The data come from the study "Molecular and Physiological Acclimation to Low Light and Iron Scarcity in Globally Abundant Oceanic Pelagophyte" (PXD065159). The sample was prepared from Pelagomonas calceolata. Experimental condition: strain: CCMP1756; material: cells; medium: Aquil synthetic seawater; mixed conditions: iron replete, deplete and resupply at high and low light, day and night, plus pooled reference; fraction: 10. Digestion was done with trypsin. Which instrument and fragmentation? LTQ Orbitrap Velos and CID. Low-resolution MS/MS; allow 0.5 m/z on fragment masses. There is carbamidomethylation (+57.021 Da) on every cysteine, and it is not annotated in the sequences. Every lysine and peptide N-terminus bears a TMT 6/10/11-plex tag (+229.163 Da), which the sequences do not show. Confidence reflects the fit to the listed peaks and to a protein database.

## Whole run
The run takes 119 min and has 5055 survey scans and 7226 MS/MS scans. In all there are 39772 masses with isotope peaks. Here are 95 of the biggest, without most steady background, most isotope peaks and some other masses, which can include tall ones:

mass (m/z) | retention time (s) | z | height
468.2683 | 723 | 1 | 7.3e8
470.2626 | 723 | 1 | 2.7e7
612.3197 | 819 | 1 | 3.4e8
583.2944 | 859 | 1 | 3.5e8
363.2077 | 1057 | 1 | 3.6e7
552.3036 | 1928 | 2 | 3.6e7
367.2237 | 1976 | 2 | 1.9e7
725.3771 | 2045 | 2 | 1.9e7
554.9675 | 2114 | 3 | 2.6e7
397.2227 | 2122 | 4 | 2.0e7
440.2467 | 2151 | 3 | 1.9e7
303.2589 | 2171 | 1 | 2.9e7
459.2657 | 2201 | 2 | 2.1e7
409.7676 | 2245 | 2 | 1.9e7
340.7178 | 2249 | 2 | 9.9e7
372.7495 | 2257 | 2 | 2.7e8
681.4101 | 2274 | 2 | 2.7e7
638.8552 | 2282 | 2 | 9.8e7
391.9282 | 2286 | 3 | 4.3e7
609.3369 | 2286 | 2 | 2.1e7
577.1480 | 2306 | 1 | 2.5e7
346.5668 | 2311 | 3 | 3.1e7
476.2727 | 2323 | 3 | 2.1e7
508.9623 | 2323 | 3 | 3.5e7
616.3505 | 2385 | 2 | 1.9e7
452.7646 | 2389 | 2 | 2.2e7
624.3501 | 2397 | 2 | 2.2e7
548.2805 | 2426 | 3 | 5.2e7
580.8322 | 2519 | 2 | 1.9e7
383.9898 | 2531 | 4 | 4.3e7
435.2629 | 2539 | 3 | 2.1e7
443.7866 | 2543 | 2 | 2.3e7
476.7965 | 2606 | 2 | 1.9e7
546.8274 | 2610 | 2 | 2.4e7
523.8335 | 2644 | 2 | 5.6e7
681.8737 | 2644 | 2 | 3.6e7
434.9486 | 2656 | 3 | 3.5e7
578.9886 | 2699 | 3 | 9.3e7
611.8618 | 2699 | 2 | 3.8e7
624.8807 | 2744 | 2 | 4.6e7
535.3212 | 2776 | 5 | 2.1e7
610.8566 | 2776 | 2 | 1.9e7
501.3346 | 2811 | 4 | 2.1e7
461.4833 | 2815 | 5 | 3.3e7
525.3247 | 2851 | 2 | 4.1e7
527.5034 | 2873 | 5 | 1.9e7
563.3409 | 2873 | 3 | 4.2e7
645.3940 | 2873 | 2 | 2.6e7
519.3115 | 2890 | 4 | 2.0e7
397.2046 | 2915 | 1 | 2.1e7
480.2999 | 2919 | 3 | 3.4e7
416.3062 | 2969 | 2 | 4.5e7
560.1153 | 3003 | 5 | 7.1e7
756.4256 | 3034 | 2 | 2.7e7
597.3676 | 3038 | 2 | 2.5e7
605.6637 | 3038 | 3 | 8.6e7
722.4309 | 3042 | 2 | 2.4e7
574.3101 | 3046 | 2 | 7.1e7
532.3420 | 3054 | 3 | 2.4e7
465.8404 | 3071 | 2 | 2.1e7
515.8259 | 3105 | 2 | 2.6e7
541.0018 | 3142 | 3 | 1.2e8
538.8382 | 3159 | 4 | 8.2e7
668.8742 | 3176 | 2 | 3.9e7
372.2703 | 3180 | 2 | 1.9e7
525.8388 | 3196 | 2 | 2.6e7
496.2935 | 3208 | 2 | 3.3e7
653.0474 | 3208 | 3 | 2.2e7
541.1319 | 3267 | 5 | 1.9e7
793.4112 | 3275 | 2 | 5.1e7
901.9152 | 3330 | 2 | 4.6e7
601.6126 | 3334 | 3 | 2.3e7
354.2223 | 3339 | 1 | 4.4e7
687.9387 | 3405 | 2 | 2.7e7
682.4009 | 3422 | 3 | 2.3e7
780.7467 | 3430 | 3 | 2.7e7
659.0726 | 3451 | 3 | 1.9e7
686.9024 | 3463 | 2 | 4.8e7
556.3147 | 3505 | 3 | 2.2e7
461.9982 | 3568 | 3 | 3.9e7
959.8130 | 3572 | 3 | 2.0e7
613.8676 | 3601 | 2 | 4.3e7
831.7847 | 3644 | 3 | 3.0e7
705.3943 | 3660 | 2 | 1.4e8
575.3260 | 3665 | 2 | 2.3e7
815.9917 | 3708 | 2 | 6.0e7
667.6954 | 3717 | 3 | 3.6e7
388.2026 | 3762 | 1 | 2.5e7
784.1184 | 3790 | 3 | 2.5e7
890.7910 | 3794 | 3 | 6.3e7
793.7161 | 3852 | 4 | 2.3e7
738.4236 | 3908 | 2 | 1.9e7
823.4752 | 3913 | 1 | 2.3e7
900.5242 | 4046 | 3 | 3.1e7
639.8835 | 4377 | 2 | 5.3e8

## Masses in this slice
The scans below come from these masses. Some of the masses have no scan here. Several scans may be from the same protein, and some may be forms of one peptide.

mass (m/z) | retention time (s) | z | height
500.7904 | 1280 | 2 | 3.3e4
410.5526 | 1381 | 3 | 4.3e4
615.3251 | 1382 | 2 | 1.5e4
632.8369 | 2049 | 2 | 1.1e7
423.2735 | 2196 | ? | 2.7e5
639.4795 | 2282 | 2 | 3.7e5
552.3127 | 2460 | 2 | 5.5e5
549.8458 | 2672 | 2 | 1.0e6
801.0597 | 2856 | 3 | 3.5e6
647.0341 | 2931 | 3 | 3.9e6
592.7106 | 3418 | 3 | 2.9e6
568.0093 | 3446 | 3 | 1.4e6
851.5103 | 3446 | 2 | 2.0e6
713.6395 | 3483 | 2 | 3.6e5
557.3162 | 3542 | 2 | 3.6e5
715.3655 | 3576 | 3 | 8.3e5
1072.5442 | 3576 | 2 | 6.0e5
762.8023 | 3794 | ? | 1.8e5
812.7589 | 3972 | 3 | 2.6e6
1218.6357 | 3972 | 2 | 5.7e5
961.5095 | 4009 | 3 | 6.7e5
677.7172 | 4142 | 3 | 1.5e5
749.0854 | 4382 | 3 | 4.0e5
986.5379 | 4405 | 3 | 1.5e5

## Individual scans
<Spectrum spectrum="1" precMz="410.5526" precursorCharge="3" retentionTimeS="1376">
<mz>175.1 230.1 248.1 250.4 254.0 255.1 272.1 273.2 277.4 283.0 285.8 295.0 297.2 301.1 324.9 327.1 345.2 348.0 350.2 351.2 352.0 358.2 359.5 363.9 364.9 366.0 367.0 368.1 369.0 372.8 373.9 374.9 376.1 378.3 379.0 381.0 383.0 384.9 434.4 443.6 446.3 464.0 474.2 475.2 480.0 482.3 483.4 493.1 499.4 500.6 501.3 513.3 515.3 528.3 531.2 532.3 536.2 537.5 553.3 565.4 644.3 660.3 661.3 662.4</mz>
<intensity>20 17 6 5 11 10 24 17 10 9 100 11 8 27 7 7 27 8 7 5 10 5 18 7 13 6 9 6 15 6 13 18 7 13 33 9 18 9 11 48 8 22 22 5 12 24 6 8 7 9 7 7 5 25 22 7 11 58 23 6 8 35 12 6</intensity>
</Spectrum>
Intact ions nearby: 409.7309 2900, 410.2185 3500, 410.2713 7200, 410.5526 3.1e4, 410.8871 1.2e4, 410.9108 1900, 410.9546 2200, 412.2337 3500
What it could be:
- DEGEAARPR, probability 95%
Fragment annotation: 175.1 -> y1+; 272.1 -> y2+; 499.4 -> y4+; 285.8 -> y5++; 350.2 -> y6++; 379.0 -> y7++; 443.6 -> y8++; 345.2 -> b1+; 474.2 -> b2+; 531.2 -> b3+; 660.3 -> b4+; 480.0 -> b7++; 528.3 -> b8++; 513.3 -> b3-H2O+; 475.2 -> b2+ 13C; 532.3 -> b3+ 13C; 661.3 -> b4+ 13C

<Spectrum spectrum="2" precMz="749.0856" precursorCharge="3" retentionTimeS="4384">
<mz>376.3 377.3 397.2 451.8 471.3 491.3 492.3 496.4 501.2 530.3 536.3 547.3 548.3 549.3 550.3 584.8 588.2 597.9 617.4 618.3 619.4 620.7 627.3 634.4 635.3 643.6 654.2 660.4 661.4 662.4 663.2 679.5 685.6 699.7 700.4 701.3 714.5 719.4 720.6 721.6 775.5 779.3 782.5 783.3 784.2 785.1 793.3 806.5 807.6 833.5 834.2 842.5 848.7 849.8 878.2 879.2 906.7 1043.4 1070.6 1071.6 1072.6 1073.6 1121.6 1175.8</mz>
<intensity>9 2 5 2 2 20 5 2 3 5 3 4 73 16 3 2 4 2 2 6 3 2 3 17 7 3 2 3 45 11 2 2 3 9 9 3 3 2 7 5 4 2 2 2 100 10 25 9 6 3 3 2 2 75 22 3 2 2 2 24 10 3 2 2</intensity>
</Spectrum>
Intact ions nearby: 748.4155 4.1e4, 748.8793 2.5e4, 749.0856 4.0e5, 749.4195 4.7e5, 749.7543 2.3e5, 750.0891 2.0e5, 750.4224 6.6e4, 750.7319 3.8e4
What it could be:
- GIAFMGPPAPVMSVLGDK, probability 90%
Fragment annotation: 376.3 -> y1+; 491.3 -> y2+; 548.3 -> y3+; 661.4 -> y4+; 720.6 -> y12++; 471.3 -> b3+; 618.3 -> b4+; 806.5 -> b6+; 1071.6 -> b9+; 536.3 -> b9++; 634.4 -> b11++; 699.7 -> b12++; 793.3 -> b14++; 849.8 -> b15++; 878.2 -> b16++; 530.3 -> y3-H2O+; 784.2 -> b14-H2O++; 377.3 -> y1+ 13C; 492.3 -> y2+ 13C; 549.3 -> y3+ 13C; 619.4 -> b4+ 13C; 662.4 -> y4+ 13C; 1072.6 -> b9+ 13C

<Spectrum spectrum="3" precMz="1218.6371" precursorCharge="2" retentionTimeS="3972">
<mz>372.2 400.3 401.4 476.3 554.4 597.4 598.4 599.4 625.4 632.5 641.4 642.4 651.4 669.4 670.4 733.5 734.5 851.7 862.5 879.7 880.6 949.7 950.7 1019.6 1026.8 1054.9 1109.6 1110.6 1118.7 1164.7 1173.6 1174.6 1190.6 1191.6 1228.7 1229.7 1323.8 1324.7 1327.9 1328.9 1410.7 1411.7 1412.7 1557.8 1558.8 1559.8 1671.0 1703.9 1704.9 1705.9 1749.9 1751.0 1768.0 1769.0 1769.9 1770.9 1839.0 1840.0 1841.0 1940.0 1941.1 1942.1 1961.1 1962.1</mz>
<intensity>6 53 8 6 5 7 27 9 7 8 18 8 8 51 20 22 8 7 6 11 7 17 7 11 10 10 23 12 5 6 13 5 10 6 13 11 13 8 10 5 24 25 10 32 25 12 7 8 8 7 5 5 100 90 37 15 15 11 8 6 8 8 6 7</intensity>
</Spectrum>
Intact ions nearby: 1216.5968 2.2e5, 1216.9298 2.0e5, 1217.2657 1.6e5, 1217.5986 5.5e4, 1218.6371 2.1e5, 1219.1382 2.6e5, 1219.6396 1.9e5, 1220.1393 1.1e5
What it could be:
- VAPTAPIFSDVCSETGVTLSR, probability 99%
Fragment annotation: 476.3 -> y4+; 632.5 -> y6+; 733.5 -> y7+; 862.5 -> y8+; 949.7 -> y9+; 1109.6 -> y10+; 1323.8 -> y12+; 1410.7 -> y13+; 1557.8 -> y14+; 1671.0 -> y15+; 1768.0 -> y16+; 1839.0 -> y17+; 1940.0 -> y18+; 1054.9 -> y20++; 400.3 -> b2+; 598.4 -> b4+; 669.4 -> b5+; 879.7 -> b7+; 1026.8 -> b8+; 1228.7 -> b10+; 1327.9 -> b11+; 1703.9 -> b14+; 1961.1 -> b17+; 1190.6 -> y11-H2O+; 1749.9 -> y16-H2O+; 651.4 -> b5-H2O+; 641.4 -> a5+; 851.7 -> a7+; 401.4 -> b2+ 13C; 599.4 -> b4+ 13C; 670.4 -> b5+ 13C; 734.5 -> y7+ 13C; 880.6 -> b7+ 13C; 950.7 -> y9+ 13C; 1110.6 -> y10+ 13C; 1229.7 -> b10+ 13C; 1324.7 -> y12+ 13C; 1328.9 -> b11+ 13C; 1411.7 -> y13+ 13C; 1558.8 -> y14+ 13C; 1704.9 -> b14+ 13C; 1751.0 -> y16-H2O+ 13C; 1769.0 -> y16+ 13C; 1840.0 -> y17+ 13C; 1941.1 -> y18+ 13C; 1962.1 -> b17+ 13C

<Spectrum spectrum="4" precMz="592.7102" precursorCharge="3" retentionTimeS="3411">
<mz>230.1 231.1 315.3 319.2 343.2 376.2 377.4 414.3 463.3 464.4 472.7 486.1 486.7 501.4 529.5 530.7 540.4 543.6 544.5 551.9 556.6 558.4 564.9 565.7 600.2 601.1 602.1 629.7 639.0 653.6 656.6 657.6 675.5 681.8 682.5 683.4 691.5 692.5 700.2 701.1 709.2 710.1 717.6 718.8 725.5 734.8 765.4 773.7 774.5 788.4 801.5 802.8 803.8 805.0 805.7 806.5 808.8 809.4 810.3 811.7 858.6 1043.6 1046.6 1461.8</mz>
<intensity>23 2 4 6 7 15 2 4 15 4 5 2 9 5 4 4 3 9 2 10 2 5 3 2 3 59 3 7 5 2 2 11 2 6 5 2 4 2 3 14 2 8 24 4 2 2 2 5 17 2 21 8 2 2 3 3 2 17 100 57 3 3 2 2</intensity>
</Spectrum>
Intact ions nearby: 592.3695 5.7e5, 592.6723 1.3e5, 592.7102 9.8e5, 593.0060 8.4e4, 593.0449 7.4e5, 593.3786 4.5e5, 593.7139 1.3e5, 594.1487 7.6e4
What it could be:
- LASLKNDISK, probability 99%
Fragment annotation: 376.2 -> y1+; 463.3 -> y2+; 691.5 -> y4+; 681.8 -> y8++; 717.6 -> y9++; 343.2 -> b1+; 414.3 -> b2+; 501.4 -> b3+; 486.7 -> b5++; 543.6 -> b6++; 601.1 -> b7++; 657.6 -> b8++; 701.1 -> b9++; 558.4 -> y3-H2O+; 788.4 -> y5-NH3+; 315.3 -> a1+; 377.4 -> y1+ 13C; 464.4 -> y2+ 13C

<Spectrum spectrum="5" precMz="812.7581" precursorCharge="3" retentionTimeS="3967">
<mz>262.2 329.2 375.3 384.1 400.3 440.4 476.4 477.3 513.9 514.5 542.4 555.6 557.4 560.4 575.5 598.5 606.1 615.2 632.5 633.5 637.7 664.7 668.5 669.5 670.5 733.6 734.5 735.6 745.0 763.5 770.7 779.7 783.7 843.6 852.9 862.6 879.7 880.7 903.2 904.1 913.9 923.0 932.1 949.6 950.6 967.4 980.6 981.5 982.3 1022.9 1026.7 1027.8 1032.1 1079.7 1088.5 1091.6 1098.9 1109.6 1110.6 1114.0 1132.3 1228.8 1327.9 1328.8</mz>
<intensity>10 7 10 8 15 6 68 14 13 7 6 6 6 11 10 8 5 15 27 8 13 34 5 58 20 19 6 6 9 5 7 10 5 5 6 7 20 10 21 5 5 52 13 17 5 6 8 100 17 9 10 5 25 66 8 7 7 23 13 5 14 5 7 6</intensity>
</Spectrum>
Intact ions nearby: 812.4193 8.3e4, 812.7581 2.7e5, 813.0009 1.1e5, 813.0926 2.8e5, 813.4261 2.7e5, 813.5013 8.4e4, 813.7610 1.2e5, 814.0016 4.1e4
The same neutral mass as scan 3, in a different charge state and at about the same time. Shared peaks include that scan's b10+, b11+, y4+, y6+, y7+, y8+, y9+ and y10+.
What it could be:
- VAPTAPIFSDVCSETGVTLSR, probability 99%
Fragment annotation: 262.2 -> y2+; 375.3 -> y3+; 476.4 -> y4+; 575.5 -> y5+; 632.5 -> y6+; 733.6 -> y7+; 862.6 -> y8+; 949.6 -> y9+; 1109.6 -> y10+; 555.6 -> y10++; 779.7 -> y14++; 329.2 -> b1+; 400.3 -> b2+; 598.5 -> b4+; 669.5 -> b5+; 879.7 -> b7+; 1026.7 -> b8+; 513.9 -> b8++; 1228.8 -> b10+; 615.2 -> b10++; 1327.9 -> b11+; 664.7 -> b11++; 903.2 -> b15++; 981.5 -> b17++; 1088.5 -> b19++; 1091.6 -> y10-H2O+; 843.6 -> b14-H2O++; 1022.9 -> b18-H2O++; 477.3 -> y4+ 13C; 633.5 -> y6+ 13C; 670.5 -> b5+ 13C; 734.5 -> y7+ 13C; 880.7 -> b7+ 13C; 950.6 -> y9+ 13C; 1027.8 -> b8+ 13C; 1110.6 -> y10+ 13C; 1328.8 -> b11+ 13C

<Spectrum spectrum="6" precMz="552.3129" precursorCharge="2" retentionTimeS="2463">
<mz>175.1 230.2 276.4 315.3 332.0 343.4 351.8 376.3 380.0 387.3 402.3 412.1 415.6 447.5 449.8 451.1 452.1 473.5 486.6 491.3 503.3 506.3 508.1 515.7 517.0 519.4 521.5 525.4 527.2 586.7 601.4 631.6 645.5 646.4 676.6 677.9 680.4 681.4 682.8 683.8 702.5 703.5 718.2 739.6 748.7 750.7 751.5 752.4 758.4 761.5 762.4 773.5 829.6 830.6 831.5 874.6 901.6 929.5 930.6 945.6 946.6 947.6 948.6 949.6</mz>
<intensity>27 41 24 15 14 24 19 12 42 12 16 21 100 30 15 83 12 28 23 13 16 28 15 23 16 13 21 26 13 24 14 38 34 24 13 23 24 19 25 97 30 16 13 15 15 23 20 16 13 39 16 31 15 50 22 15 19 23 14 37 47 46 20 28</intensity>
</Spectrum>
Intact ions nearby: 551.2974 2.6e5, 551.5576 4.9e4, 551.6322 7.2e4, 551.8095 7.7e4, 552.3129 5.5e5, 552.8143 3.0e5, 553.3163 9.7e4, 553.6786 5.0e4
What it could be:
- LCQAAGVR, probability 99%
Fragment annotation: 175.1 -> y1+; 402.3 -> y4+; 473.5 -> y5+; 601.4 -> y6+; 761.5 -> y7+; 343.4 -> b1+; 503.3 -> b2+; 631.6 -> b3+; 702.5 -> b4+; 773.5 -> b5+; 830.6 -> b6+; 929.5 -> b7+; 315.3 -> a1+; 703.5 -> b4+ 13C; 762.4 -> y7+ 13C; 831.5 -> b6+ 13C; 930.6 -> b7+ 13C

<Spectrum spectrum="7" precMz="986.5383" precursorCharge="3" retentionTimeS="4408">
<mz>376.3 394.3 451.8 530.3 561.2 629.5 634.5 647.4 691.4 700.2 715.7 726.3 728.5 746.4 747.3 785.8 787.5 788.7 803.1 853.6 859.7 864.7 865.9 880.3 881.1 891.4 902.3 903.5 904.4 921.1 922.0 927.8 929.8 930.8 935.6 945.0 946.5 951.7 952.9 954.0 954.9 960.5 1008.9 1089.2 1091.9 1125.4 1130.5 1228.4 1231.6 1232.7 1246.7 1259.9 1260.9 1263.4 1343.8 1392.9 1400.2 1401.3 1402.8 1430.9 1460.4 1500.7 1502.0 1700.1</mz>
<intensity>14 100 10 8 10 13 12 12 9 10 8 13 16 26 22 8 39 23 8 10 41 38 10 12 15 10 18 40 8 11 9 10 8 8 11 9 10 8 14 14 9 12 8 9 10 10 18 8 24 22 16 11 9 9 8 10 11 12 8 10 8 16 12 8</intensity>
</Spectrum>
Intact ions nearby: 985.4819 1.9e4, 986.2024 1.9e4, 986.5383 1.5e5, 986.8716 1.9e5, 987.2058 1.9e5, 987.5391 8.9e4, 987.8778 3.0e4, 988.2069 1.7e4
What it could be:
- MAAGSVIEAGDLLAGLELDDPSKAR, probability 99%
Fragment annotation: 787.5 -> y5+; 394.3 -> y5++; 902.3 -> y6+; 451.8 -> y6++; 1130.5 -> y8+; 1259.9 -> y9+; 715.7 -> y11++; 1500.7 -> y12+; 1228.4 -> y22++; 647.4 -> b5+; 746.4 -> b6+; 859.7 -> b7+; 530.3 -> b9++; 1231.6 -> b11+; 960.5 -> a8+; 788.7 -> y5+ 13C; 1232.7 -> b11+ 13C; 1260.9 -> y9+ 13C

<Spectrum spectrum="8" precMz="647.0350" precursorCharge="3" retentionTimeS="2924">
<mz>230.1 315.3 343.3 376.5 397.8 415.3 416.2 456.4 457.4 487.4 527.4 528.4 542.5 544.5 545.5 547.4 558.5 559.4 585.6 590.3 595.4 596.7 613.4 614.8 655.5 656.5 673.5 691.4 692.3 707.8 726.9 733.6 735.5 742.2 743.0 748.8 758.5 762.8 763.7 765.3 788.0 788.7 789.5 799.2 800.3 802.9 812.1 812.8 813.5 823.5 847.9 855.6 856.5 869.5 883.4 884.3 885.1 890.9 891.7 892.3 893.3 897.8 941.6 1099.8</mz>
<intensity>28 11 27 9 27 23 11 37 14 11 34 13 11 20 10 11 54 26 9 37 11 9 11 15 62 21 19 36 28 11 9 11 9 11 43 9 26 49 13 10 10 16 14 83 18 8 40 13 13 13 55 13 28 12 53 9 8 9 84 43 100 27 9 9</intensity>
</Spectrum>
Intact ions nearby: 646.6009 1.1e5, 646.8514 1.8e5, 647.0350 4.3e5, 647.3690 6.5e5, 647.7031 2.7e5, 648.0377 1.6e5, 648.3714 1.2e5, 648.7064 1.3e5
What it could be:
- LLAQPASAERDAAVAAR, probability 99%
Fragment annotation: 487.4 -> y5+; 558.5 -> y6+; 673.5 -> y7+; 415.3 -> y8++; 799.2 -> y16++; 343.3 -> b1+; 456.4 -> b2+; 527.4 -> b3+; 655.5 -> b4+; 823.5 -> b6+; 691.4 -> b11++; 726.9 -> b12++; 762.8 -> b13++; 812.1 -> b14++; 847.9 -> b15++; 883.4 -> b16++; 941.6 -> y9-NH3+; 735.5 -> b5-NH3+; 315.3 -> a1+; 457.4 -> b2+ 13C; 528.4 -> b3+ 13C; 559.4 -> y6+ 13C; 656.5 -> b4+ 13C

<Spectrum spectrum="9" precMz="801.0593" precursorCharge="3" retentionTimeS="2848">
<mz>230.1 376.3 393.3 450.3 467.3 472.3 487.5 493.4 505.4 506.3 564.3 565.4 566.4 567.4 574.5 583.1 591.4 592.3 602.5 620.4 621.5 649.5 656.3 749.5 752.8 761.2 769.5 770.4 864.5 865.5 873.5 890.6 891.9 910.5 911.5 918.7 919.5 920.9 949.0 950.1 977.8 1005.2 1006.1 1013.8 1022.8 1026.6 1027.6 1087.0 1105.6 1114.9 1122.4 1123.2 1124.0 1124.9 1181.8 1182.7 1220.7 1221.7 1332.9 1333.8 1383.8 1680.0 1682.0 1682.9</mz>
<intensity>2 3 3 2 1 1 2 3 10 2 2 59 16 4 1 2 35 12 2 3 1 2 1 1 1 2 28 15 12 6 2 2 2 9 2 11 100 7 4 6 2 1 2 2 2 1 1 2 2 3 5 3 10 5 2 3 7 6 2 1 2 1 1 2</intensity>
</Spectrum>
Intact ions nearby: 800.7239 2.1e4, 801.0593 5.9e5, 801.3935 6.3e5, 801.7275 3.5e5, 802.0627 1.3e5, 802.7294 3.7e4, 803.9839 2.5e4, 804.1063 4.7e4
What it could be:
- YGDPSDLQDYQGGRDEK, probability 99%
Fragment annotation: 376.3 -> y1+; 505.4 -> y2+; 620.4 -> y3+; 890.6 -> y6+; 591.4 -> y8++; 769.5 -> y11++; 918.7 -> y14++; 393.3 -> b1+; 450.3 -> b2+; 565.4 -> b3+; 864.5 -> b6+; 1105.6 -> b8+; 1220.7 -> b9+; 1383.8 -> b10+; 949.0 -> b15++; 873.5 -> y6-NH3+; 506.3 -> y2+ 13C; 566.4 -> b3+ 13C; 621.5 -> y3+ 13C; 865.5 -> b6+ 13C; 1221.7 -> b9+ 13C

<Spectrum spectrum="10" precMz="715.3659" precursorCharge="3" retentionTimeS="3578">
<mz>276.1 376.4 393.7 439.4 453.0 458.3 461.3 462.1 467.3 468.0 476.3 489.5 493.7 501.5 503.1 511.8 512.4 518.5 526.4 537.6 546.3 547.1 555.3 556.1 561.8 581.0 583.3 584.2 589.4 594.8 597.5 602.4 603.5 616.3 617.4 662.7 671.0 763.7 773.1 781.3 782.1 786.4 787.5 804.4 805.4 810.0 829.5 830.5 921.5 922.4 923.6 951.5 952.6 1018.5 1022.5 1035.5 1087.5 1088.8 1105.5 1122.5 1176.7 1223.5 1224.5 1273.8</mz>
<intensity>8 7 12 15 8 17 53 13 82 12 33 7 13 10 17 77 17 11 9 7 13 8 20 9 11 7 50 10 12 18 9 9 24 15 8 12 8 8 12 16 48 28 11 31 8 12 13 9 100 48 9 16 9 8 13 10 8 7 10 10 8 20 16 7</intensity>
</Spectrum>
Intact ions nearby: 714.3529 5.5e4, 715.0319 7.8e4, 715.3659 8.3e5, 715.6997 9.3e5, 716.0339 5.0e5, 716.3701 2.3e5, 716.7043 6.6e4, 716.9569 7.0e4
What it could be:
- ASDLSTFASNPQLGSYTR, probability 99%
Fragment annotation: 276.1 -> y2+; 583.3 -> y5+; 921.5 -> y8+; 461.3 -> y8++; 1035.5 -> y9+; 518.5 -> y9++; 1122.5 -> y10+; 561.8 -> y10++; 597.5 -> y11++; 671.0 -> y12++; 616.3 -> b4+; 804.4 -> b6+; 951.5 -> b7+; 476.3 -> b7++; 1022.5 -> b8+; 511.8 -> b8++; 555.3 -> b9++; 1223.5 -> b10+; 781.3 -> b13++; 810.0 -> b14++; 1018.5 -> y9-NH3+; 1105.5 -> y10-NH3+; 786.4 -> b6-H2O+; 546.3 -> b9-H2O++; 603.5 -> b10-H2O++; 584.2 -> y5+ 13C; 617.4 -> b4+ 13C; 787.5 -> b6-H2O+ 13C; 805.4 -> b6+ 13C; 952.6 -> b7+ 13C; 1224.5 -> b10+ 13C

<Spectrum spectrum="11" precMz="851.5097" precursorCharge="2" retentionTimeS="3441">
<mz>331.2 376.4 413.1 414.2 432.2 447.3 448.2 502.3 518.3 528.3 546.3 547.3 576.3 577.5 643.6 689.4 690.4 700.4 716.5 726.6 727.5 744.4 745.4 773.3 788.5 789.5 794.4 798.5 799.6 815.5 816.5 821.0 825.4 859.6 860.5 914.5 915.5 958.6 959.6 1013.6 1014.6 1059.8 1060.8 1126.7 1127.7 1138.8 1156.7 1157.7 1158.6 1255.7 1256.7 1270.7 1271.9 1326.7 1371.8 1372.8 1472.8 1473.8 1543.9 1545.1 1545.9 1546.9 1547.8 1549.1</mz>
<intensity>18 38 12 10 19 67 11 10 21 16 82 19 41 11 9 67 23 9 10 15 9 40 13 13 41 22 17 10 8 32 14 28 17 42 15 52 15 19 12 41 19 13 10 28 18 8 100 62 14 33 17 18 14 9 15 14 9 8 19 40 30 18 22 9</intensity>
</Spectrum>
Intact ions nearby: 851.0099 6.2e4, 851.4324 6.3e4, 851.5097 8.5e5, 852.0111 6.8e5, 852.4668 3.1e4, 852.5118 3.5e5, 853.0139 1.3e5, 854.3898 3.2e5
What it could be:
- TTNPTVAVLEAK, probability 99%
Fragment annotation: 376.4 -> y1+; 447.3 -> y2+; 576.3 -> y3+; 689.4 -> y4+; 788.5 -> y5+; 859.6 -> y6+; 958.6 -> y7+; 1156.7 -> y9+; 1270.7 -> y10+; 1371.8 -> y11+; 331.2 -> b1+; 432.2 -> b2+; 546.3 -> b3+; 744.4 -> b5+; 914.5 -> b7+; 1013.6 -> b8+; 1126.7 -> b9+; 1255.7 -> b10+; 1326.7 -> b11+; 528.3 -> b3-H2O+; 825.4 -> b6-H2O+; 518.3 -> a3+; 716.5 -> a5+; 448.2 -> y2+ 13C; 547.3 -> b3+ 13C; 577.5 -> y3+ 13C; 690.4 -> y4+ 13C; 745.4 -> b5+ 13C; 789.5 -> y5+ 13C; 860.5 -> y6+ 13C; 915.5 -> b7+ 13C; 959.6 -> y7+ 13C; 1014.6 -> b8+ 13C; 1127.7 -> b9+ 13C; 1157.7 -> y9+ 13C; 1256.7 -> b10+ 13C; 1271.9 -> y10+ 13C; 1372.8 -> y11+ 13C

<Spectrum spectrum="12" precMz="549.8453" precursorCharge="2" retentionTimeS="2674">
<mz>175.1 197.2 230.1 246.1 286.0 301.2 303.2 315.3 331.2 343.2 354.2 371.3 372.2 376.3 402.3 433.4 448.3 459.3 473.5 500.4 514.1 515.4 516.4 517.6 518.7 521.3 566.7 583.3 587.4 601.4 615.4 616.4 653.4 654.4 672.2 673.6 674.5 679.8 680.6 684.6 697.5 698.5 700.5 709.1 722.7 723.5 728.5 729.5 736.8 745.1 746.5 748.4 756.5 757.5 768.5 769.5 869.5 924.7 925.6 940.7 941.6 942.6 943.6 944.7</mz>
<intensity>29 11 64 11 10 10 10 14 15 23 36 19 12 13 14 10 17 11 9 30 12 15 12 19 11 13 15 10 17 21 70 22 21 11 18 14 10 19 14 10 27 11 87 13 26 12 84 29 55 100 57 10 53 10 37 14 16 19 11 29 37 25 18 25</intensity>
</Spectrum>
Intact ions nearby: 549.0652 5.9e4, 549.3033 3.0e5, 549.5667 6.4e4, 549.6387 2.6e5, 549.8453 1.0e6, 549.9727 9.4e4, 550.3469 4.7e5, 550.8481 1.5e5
What it could be:
- TAGGVIPVR, probability 99%
Fragment annotation: 175.1 -> y1+; 371.3 -> y3+; 583.3 -> y5+; 697.5 -> y7+; 768.5 -> y8+; 331.2 -> b1+; 402.3 -> b2+; 459.3 -> b3+; 615.4 -> b5+; 728.5 -> b6+; 924.7 -> b8+; 354.2 -> y3-NH3+; 303.2 -> a1+; 616.4 -> b5+ 13C; 698.5 -> y7+ 13C; 729.5 -> b6+ 13C; 769.5 -> y8+ 13C; 925.6 -> b8+ 13C

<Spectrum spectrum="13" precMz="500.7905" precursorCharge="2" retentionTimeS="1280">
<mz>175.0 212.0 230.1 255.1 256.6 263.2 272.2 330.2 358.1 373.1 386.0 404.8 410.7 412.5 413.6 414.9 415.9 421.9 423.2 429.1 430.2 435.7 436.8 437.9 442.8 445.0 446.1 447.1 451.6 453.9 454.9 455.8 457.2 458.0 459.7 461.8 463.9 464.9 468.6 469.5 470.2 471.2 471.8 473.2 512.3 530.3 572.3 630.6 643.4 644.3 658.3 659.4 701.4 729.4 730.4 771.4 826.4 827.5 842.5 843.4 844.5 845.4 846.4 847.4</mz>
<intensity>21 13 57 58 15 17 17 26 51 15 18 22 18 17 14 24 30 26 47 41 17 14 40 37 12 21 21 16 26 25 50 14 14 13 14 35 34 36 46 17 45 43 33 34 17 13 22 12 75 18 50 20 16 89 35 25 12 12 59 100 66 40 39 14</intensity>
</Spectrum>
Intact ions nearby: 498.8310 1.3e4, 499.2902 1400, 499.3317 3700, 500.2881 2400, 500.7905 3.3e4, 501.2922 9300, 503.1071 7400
What it could be:
- QATQAPR, probability 98%
Fragment annotation: 175.0 -> y1+; 272.2 -> y2+; 471.2 -> y4+; 572.3 -> y5+; 643.4 -> y6+; 358.1 -> b1+; 429.1 -> b2+; 530.3 -> b3+; 658.3 -> b4+; 729.4 -> b5+; 826.4 -> b6+; 512.3 -> b3-H2O+; 330.2 -> a1+; 644.3 -> y6+ 13C; 659.4 -> b4+ 13C; 730.4 -> b5+ 13C

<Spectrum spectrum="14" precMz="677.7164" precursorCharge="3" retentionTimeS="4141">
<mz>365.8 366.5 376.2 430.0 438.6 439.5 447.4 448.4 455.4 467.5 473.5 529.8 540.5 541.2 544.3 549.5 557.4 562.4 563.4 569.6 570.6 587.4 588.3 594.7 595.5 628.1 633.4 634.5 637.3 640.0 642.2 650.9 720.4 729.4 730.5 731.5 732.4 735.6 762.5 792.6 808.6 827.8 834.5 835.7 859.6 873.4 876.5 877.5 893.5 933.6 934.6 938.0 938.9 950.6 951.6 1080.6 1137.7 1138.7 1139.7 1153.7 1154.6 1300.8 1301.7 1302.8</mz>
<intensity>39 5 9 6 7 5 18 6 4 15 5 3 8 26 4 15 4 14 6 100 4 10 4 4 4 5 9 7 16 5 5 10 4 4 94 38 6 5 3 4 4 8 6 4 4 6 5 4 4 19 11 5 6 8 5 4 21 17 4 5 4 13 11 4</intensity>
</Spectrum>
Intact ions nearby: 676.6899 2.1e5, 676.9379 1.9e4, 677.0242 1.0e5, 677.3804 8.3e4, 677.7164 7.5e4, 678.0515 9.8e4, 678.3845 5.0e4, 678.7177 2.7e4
What it could be:
- TLLYGGVFGYPADAK isolated at M+1, probability 99%
Fragment annotation: 376.2 -> y1+; 447.4 -> y2+; 562.4 -> y3+; 633.4 -> y4+; 730.5 -> y5+; 365.8 -> y5++; 893.5 -> y6+; 950.6 -> y7+; 549.5 -> y8++; 557.4 -> b3+; 834.5 -> b6+; 933.6 -> b7+; 467.5 -> b7++; 1080.6 -> b8+; 1137.7 -> b9+; 569.6 -> b9++; 1300.8 -> b10+; 650.9 -> b10++; 792.6 -> b13++; 827.8 -> b14++; 876.5 -> y6-NH3+; 448.4 -> y2+ 13C; 563.4 -> y3+ 13C; 731.5 -> y5+ 13C; 934.6 -> b7+ 13C; 951.6 -> y7+ 13C; 1138.7 -> b9+ 13C; 1301.7 -> b10+ 13C

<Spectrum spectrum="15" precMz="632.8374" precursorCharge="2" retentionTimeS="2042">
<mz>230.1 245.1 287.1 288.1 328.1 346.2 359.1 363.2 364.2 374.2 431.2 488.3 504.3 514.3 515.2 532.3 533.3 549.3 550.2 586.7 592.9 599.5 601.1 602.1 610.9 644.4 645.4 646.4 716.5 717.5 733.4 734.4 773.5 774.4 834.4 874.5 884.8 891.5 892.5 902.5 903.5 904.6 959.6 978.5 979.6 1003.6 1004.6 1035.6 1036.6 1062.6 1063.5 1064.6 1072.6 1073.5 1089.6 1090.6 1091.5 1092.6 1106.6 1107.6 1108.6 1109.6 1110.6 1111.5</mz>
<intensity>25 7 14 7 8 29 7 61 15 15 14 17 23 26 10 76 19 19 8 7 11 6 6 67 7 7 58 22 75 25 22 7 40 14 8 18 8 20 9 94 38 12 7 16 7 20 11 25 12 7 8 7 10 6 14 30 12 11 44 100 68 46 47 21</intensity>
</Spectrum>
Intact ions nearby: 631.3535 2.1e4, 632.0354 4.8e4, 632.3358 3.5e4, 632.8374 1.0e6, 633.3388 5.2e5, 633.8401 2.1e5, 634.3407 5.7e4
What it could be:
- GSGTIAGETSR, probability 99%
Fragment annotation: 363.2 -> y3+; 549.3 -> y5+; 733.4 -> y7+; 834.4 -> y8+; 891.5 -> y9+; 978.5 -> y10+; 287.1 -> b1+; 374.2 -> b2+; 431.2 -> b3+; 532.3 -> b4+; 645.4 -> b5+; 716.5 -> b6+; 773.5 -> b7+; 902.5 -> b8+; 1003.6 -> b9+; 1090.6 -> b10+; 245.1 -> y2-NH3+; 514.3 -> b4-H2O+; 1072.6 -> b10-H2O+; 504.3 -> a4+; 1062.6 -> a10+; 346.2 -> a2+ or y3-NH3+; 874.5 -> y9-NH3+ or a8+; 364.2 -> y3+ 13C; 515.2 -> b4-H2O+ 13C; 533.3 -> b4+ 13C; 550.2 -> y5+ 13C; 646.4 -> b5+ 13C; 717.5 -> b6+ 13C; 734.4 -> y7+ 13C; 774.4 -> b7+ 13C; 892.5 -> y9+ 13C; 903.5 -> b8+ 13C; 979.6 -> y10+ 13C; 1004.6 -> b9+ 13C; 1073.5 -> b10-H2O+ 13C; 1091.5 -> b10+ 13C

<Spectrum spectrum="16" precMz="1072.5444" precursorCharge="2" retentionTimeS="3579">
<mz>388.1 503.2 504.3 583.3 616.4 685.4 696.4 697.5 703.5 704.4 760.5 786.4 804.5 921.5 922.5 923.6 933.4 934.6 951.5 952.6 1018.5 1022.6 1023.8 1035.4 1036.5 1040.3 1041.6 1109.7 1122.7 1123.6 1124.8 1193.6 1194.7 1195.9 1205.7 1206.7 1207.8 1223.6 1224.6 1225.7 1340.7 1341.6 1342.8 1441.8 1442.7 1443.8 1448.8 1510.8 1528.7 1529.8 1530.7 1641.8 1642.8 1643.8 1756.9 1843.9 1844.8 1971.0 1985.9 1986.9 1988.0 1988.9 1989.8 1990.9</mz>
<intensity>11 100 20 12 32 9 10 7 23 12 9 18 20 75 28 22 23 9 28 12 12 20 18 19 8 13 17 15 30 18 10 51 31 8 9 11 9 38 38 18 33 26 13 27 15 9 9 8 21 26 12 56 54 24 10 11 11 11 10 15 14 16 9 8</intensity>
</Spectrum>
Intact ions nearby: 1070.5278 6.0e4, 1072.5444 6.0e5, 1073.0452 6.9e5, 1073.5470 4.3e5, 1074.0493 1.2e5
The same neutral mass as scan 10, at another charge and at about the same time. The peaks in common include scan 10's b6+, b7+, b8+, b10+, y5+, y8+, y9+ and y10+.
What it could be:
- ASDLSTFASNPQLGSYTR, probability 99%
Fragment annotation: 583.3 -> y5+; 696.4 -> y6+; 921.5 -> y8+; 1035.4 -> y9+; 1122.7 -> y10+; 1193.6 -> y11+; 1340.7 -> y12+; 1441.8 -> y13+; 1528.7 -> y14+; 1641.8 -> y15+; 1756.9 -> y16+; 1843.9 -> y17+; 388.1 -> b2+; 503.2 -> b3+; 616.4 -> b4+; 703.5 -> b5+; 804.5 -> b6+; 951.5 -> b7+; 1022.6 -> b8+; 1109.7 -> b9+; 1223.6 -> b10+; 1448.8 -> b12+; 1018.5 -> y9-NH3+; 1510.8 -> y14-H2O+; 685.4 -> b5-H2O+; 786.4 -> b6-H2O+; 933.4 -> b7-H2O+; 1205.7 -> b10-H2O+; 504.3 -> b3+ 13C; 704.4 -> b5+ 13C; 922.5 -> y8+ 13C; 952.6 -> b7+ 13C; 1036.5 -> y9+ 13C; 1123.6 -> y10+ 13C; 1194.7 -> y11+ 13C; 1341.6 -> y12+ 13C; 1442.7 -> y13+ 13C; 1642.8 -> y15+ 13C; 1844.8 -> y17+ 13C

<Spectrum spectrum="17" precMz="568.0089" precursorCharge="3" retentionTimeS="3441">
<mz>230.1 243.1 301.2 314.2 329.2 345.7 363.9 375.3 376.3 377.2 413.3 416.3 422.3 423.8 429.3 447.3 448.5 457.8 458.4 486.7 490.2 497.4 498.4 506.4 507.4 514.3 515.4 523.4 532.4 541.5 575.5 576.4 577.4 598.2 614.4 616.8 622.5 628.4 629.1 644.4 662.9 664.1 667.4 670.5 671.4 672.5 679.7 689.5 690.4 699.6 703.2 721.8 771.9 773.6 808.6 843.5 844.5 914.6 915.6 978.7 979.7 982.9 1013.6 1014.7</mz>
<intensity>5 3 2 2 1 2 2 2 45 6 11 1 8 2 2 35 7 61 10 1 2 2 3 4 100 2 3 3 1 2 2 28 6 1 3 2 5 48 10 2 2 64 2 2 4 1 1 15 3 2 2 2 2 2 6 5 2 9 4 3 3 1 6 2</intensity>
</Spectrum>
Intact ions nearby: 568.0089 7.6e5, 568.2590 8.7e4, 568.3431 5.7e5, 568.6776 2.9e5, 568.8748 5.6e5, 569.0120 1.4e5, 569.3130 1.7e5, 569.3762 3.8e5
The same neutral mass as scan 11, in a different charge state and at about the same time. Recurring here: scan 11's b7+, b8+, y1+, y2+, y3+ and y4+.
What it could be:
- TTNPTVAVLEAK, probability 99%
Fragment annotation: 376.3 -> y1+; 447.3 -> y2+; 576.4 -> y3+; 689.5 -> y4+; 843.5 -> b6+; 422.3 -> b6++; 914.6 -> b7+; 457.8 -> b7++; 1013.6 -> b8+; 507.4 -> b8++; 628.4 -> b10++; 664.1 -> b11++; 429.3 -> y2-H2O+; 671.4 -> y4-H2O+; 413.3 -> b6-H2O++; 498.4 -> b8-H2O++; 377.2 -> y1+ 13C; 448.5 -> y2+ 13C; 577.4 -> y3+ 13C; 672.5 -> y4-H2O+ 13C; 690.4 -> y4+ 13C; 844.5 -> b6+ 13C; 915.6 -> b7+ 13C; 1014.7 -> b8+ 13C

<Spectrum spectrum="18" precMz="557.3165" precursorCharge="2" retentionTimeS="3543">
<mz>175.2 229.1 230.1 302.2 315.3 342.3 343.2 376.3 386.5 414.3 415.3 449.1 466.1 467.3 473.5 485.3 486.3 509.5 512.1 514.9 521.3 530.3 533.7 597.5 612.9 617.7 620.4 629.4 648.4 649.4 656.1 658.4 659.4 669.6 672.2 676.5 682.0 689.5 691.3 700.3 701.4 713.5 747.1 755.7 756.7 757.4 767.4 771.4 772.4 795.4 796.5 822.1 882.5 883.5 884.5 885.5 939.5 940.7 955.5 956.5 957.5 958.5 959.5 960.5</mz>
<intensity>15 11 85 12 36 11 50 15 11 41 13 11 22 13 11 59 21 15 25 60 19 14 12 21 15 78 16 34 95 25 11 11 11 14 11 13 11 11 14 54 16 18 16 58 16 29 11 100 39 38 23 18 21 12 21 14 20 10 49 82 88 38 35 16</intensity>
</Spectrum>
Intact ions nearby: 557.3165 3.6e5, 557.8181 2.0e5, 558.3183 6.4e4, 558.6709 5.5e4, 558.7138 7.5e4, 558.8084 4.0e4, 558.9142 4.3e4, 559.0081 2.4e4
What it could be:
- LAAYFSGR, probability 99%
Fragment annotation: 175.2 -> y1+; 466.1 -> y4+; 629.4 -> y5+; 700.3 -> y6+; 771.4 -> y7+; 343.2 -> b1+; 414.3 -> b2+; 485.3 -> b3+; 648.4 -> b4+; 795.4 -> b5+; 882.5 -> b6+; 939.5 -> b7+; 315.3 -> a1+; 620.4 -> a4+; 767.4 -> a5+; 415.3 -> b2+ 13C; 486.3 -> b3+ 13C; 649.4 -> b4+ 13C; 701.4 -> y6+ 13C; 772.4 -> y7+ 13C; 796.5 -> b5+ 13C; 883.5 -> b6+ 13C; 940.7 -> b7+ 13C

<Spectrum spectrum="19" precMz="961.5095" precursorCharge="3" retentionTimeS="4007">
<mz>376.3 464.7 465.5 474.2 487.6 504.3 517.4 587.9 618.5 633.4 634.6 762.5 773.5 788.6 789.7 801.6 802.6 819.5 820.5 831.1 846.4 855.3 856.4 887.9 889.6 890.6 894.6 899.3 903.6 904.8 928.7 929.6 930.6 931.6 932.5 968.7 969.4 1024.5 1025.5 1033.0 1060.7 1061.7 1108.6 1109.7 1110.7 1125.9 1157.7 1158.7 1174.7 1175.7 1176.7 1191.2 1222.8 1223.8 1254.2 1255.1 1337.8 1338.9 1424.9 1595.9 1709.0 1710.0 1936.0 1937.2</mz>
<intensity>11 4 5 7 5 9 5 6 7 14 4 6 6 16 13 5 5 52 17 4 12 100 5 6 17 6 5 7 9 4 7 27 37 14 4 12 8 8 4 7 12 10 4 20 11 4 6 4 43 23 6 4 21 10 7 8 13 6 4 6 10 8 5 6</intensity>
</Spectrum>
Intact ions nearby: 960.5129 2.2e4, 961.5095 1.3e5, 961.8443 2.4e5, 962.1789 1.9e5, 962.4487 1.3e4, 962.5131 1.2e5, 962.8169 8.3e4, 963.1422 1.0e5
What it could be:
- SSLTGLTGYLDSGNINIQGEEQK, probability 99%
Fragment annotation: 504.3 -> y2+; 633.4 -> y3+; 762.5 -> y4+; 819.5 -> y5+; 1060.7 -> y7+; 1174.7 -> y8+; 587.9 -> y8++; 773.5 -> y12++; 831.1 -> y13++; 517.4 -> b3+; 618.5 -> b4+; 788.6 -> b6+; 889.6 -> b7+; 1109.7 -> b9+; 1222.8 -> b10+; 1337.8 -> b11+; 1424.9 -> b12+; 1595.9 -> b14+; 1709.0 -> b15+; 855.3 -> b15++; 1936.0 -> b17+; 968.7 -> b17++; 1125.9 -> b20++; 1254.2 -> b22++; 801.6 -> y5-H2O+; 929.6 -> y6-H2O+; 930.6 -> y6-NH3+; 1157.7 -> y8-NH3+; 376.3 -> y1+ or a2+; 634.6 -> y3+ 13C; 820.5 -> y5+ 13C; 890.6 -> b7+ 13C; 931.6 -> y6-NH3+ 13C; 1061.7 -> y7+ 13C; 1110.7 -> b9+ 13C; 1158.7 -> y8-NH3+ 13C; 1175.7 -> y8+ 13C; 1223.8 -> b10+ 13C; 1338.9 -> b11+ 13C; 1710.0 -> b15+ 13C

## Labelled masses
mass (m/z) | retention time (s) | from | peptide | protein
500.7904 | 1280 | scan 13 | QATQAPR | Thioredoxin domain-containing protein (A0A8J2SZW6)
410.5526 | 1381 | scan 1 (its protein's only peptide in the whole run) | DEGEAARPR | Uncharacterized protein (A0A7S4A4A9) (rests on one peptide)
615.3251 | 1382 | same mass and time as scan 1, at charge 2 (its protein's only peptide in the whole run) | DEGEAARPR | Uncharacterized protein (A0A7S4A4A9) (rests on one peptide)
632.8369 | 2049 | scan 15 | GSGTIAGETSR | Acetyl-CoA carboxylase (A0A7S4E9A5)
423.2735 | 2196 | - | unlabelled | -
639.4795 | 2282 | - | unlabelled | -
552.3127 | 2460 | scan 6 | LCQAAGVR | Thioredoxin domain-containing protein (A0A8J2SZW6)
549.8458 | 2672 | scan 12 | TAGGVIPVR | Acetyl-CoA carboxylase (A0A7S4E9A5)
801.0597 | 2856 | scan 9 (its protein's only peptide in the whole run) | YGDPSDLQDYQGGRDEK | Thioredoxin domain-containing protein (A0A8J2WY28) (rests on one peptide)
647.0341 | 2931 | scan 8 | LLAQPASAERDAAVAAR | Acetyl-CoA carboxylase (A0A7S4E9A5)
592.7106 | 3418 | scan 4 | LASLKNDISK | Acetyl-CoA carboxylase (A0A7S4E9A5)
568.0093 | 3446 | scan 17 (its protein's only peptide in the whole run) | TTNPTVAVLEAK | plant cystathionine gamma-synthase (A0A7S4E341) (rests on one peptide)
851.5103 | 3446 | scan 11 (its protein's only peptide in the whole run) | TTNPTVAVLEAK | plant cystathionine gamma-synthase (A0A7S4E341) (rests on one peptide)
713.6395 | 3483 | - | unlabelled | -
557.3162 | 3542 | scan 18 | LAAYFSGR | GB1/RHD3-type G domain-containing protein (A0A8J2WYD6)
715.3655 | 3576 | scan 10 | ASDLSTFASNPQLGSYTR | Acetyl-CoA carboxylase (A0A7S4E9A5)
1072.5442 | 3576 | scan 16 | ASDLSTFASNPQLGSYTR | Acetyl-CoA carboxylase (A0A7S4E9A5)
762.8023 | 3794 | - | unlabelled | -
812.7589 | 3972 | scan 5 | VAPTAPIFSDVCSETGVTLSR | fructose-bisphosphatase (A0A8J2SR33)
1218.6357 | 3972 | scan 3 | VAPTAPIFSDVCSETGVTLSR | fructose-bisphosphatase (A0A8J2SR33)
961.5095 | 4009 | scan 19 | SSLTGLTGYLDSGNINIQGEEQK | fructose-bisphosphatase (A0A8J2SR33)
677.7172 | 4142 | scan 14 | TLLYGGVFGYPADAK isolated at M+1 | fructose-bisphosphatase (A0A8J2SR33)
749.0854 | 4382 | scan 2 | GIAFMGPPAPVMSVLGDK | Acetyl-CoA carboxylase (A0A7S4E9A5)
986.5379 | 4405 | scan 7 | MAAGSVIEAGDLLAGLELDDPSKAR | Acetyl-CoA carboxylase (A0A7S4E9A5)

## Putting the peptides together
- Scans 2, 4, 7, 8, 10, 12, 15 and 16: 7 peptides of Acetyl-CoA carboxylase (PCAL00307_LOCUS13138, A0A7S4E9A5). These scans cover residues 186-203, 775-799, 1051-1078, 1417-1425, 1698-1708 and 2042-2058 of its 2193 residues.
- Scans 3, 5, 14 and 19: 3 peptides of fructose-bisphosphatase (PECAL_4P25690, A0A8J2SR33). These scans cover residues 75-95, 131-153 and 359-373 of its 447 residues.
- Scans 6 and 13: 2 peptides of Thioredoxin domain-containing protein (PECAL_6P08230, A0A8J2SZW6). These scans cover residues 15-21 and 101-108 of its 236 residues.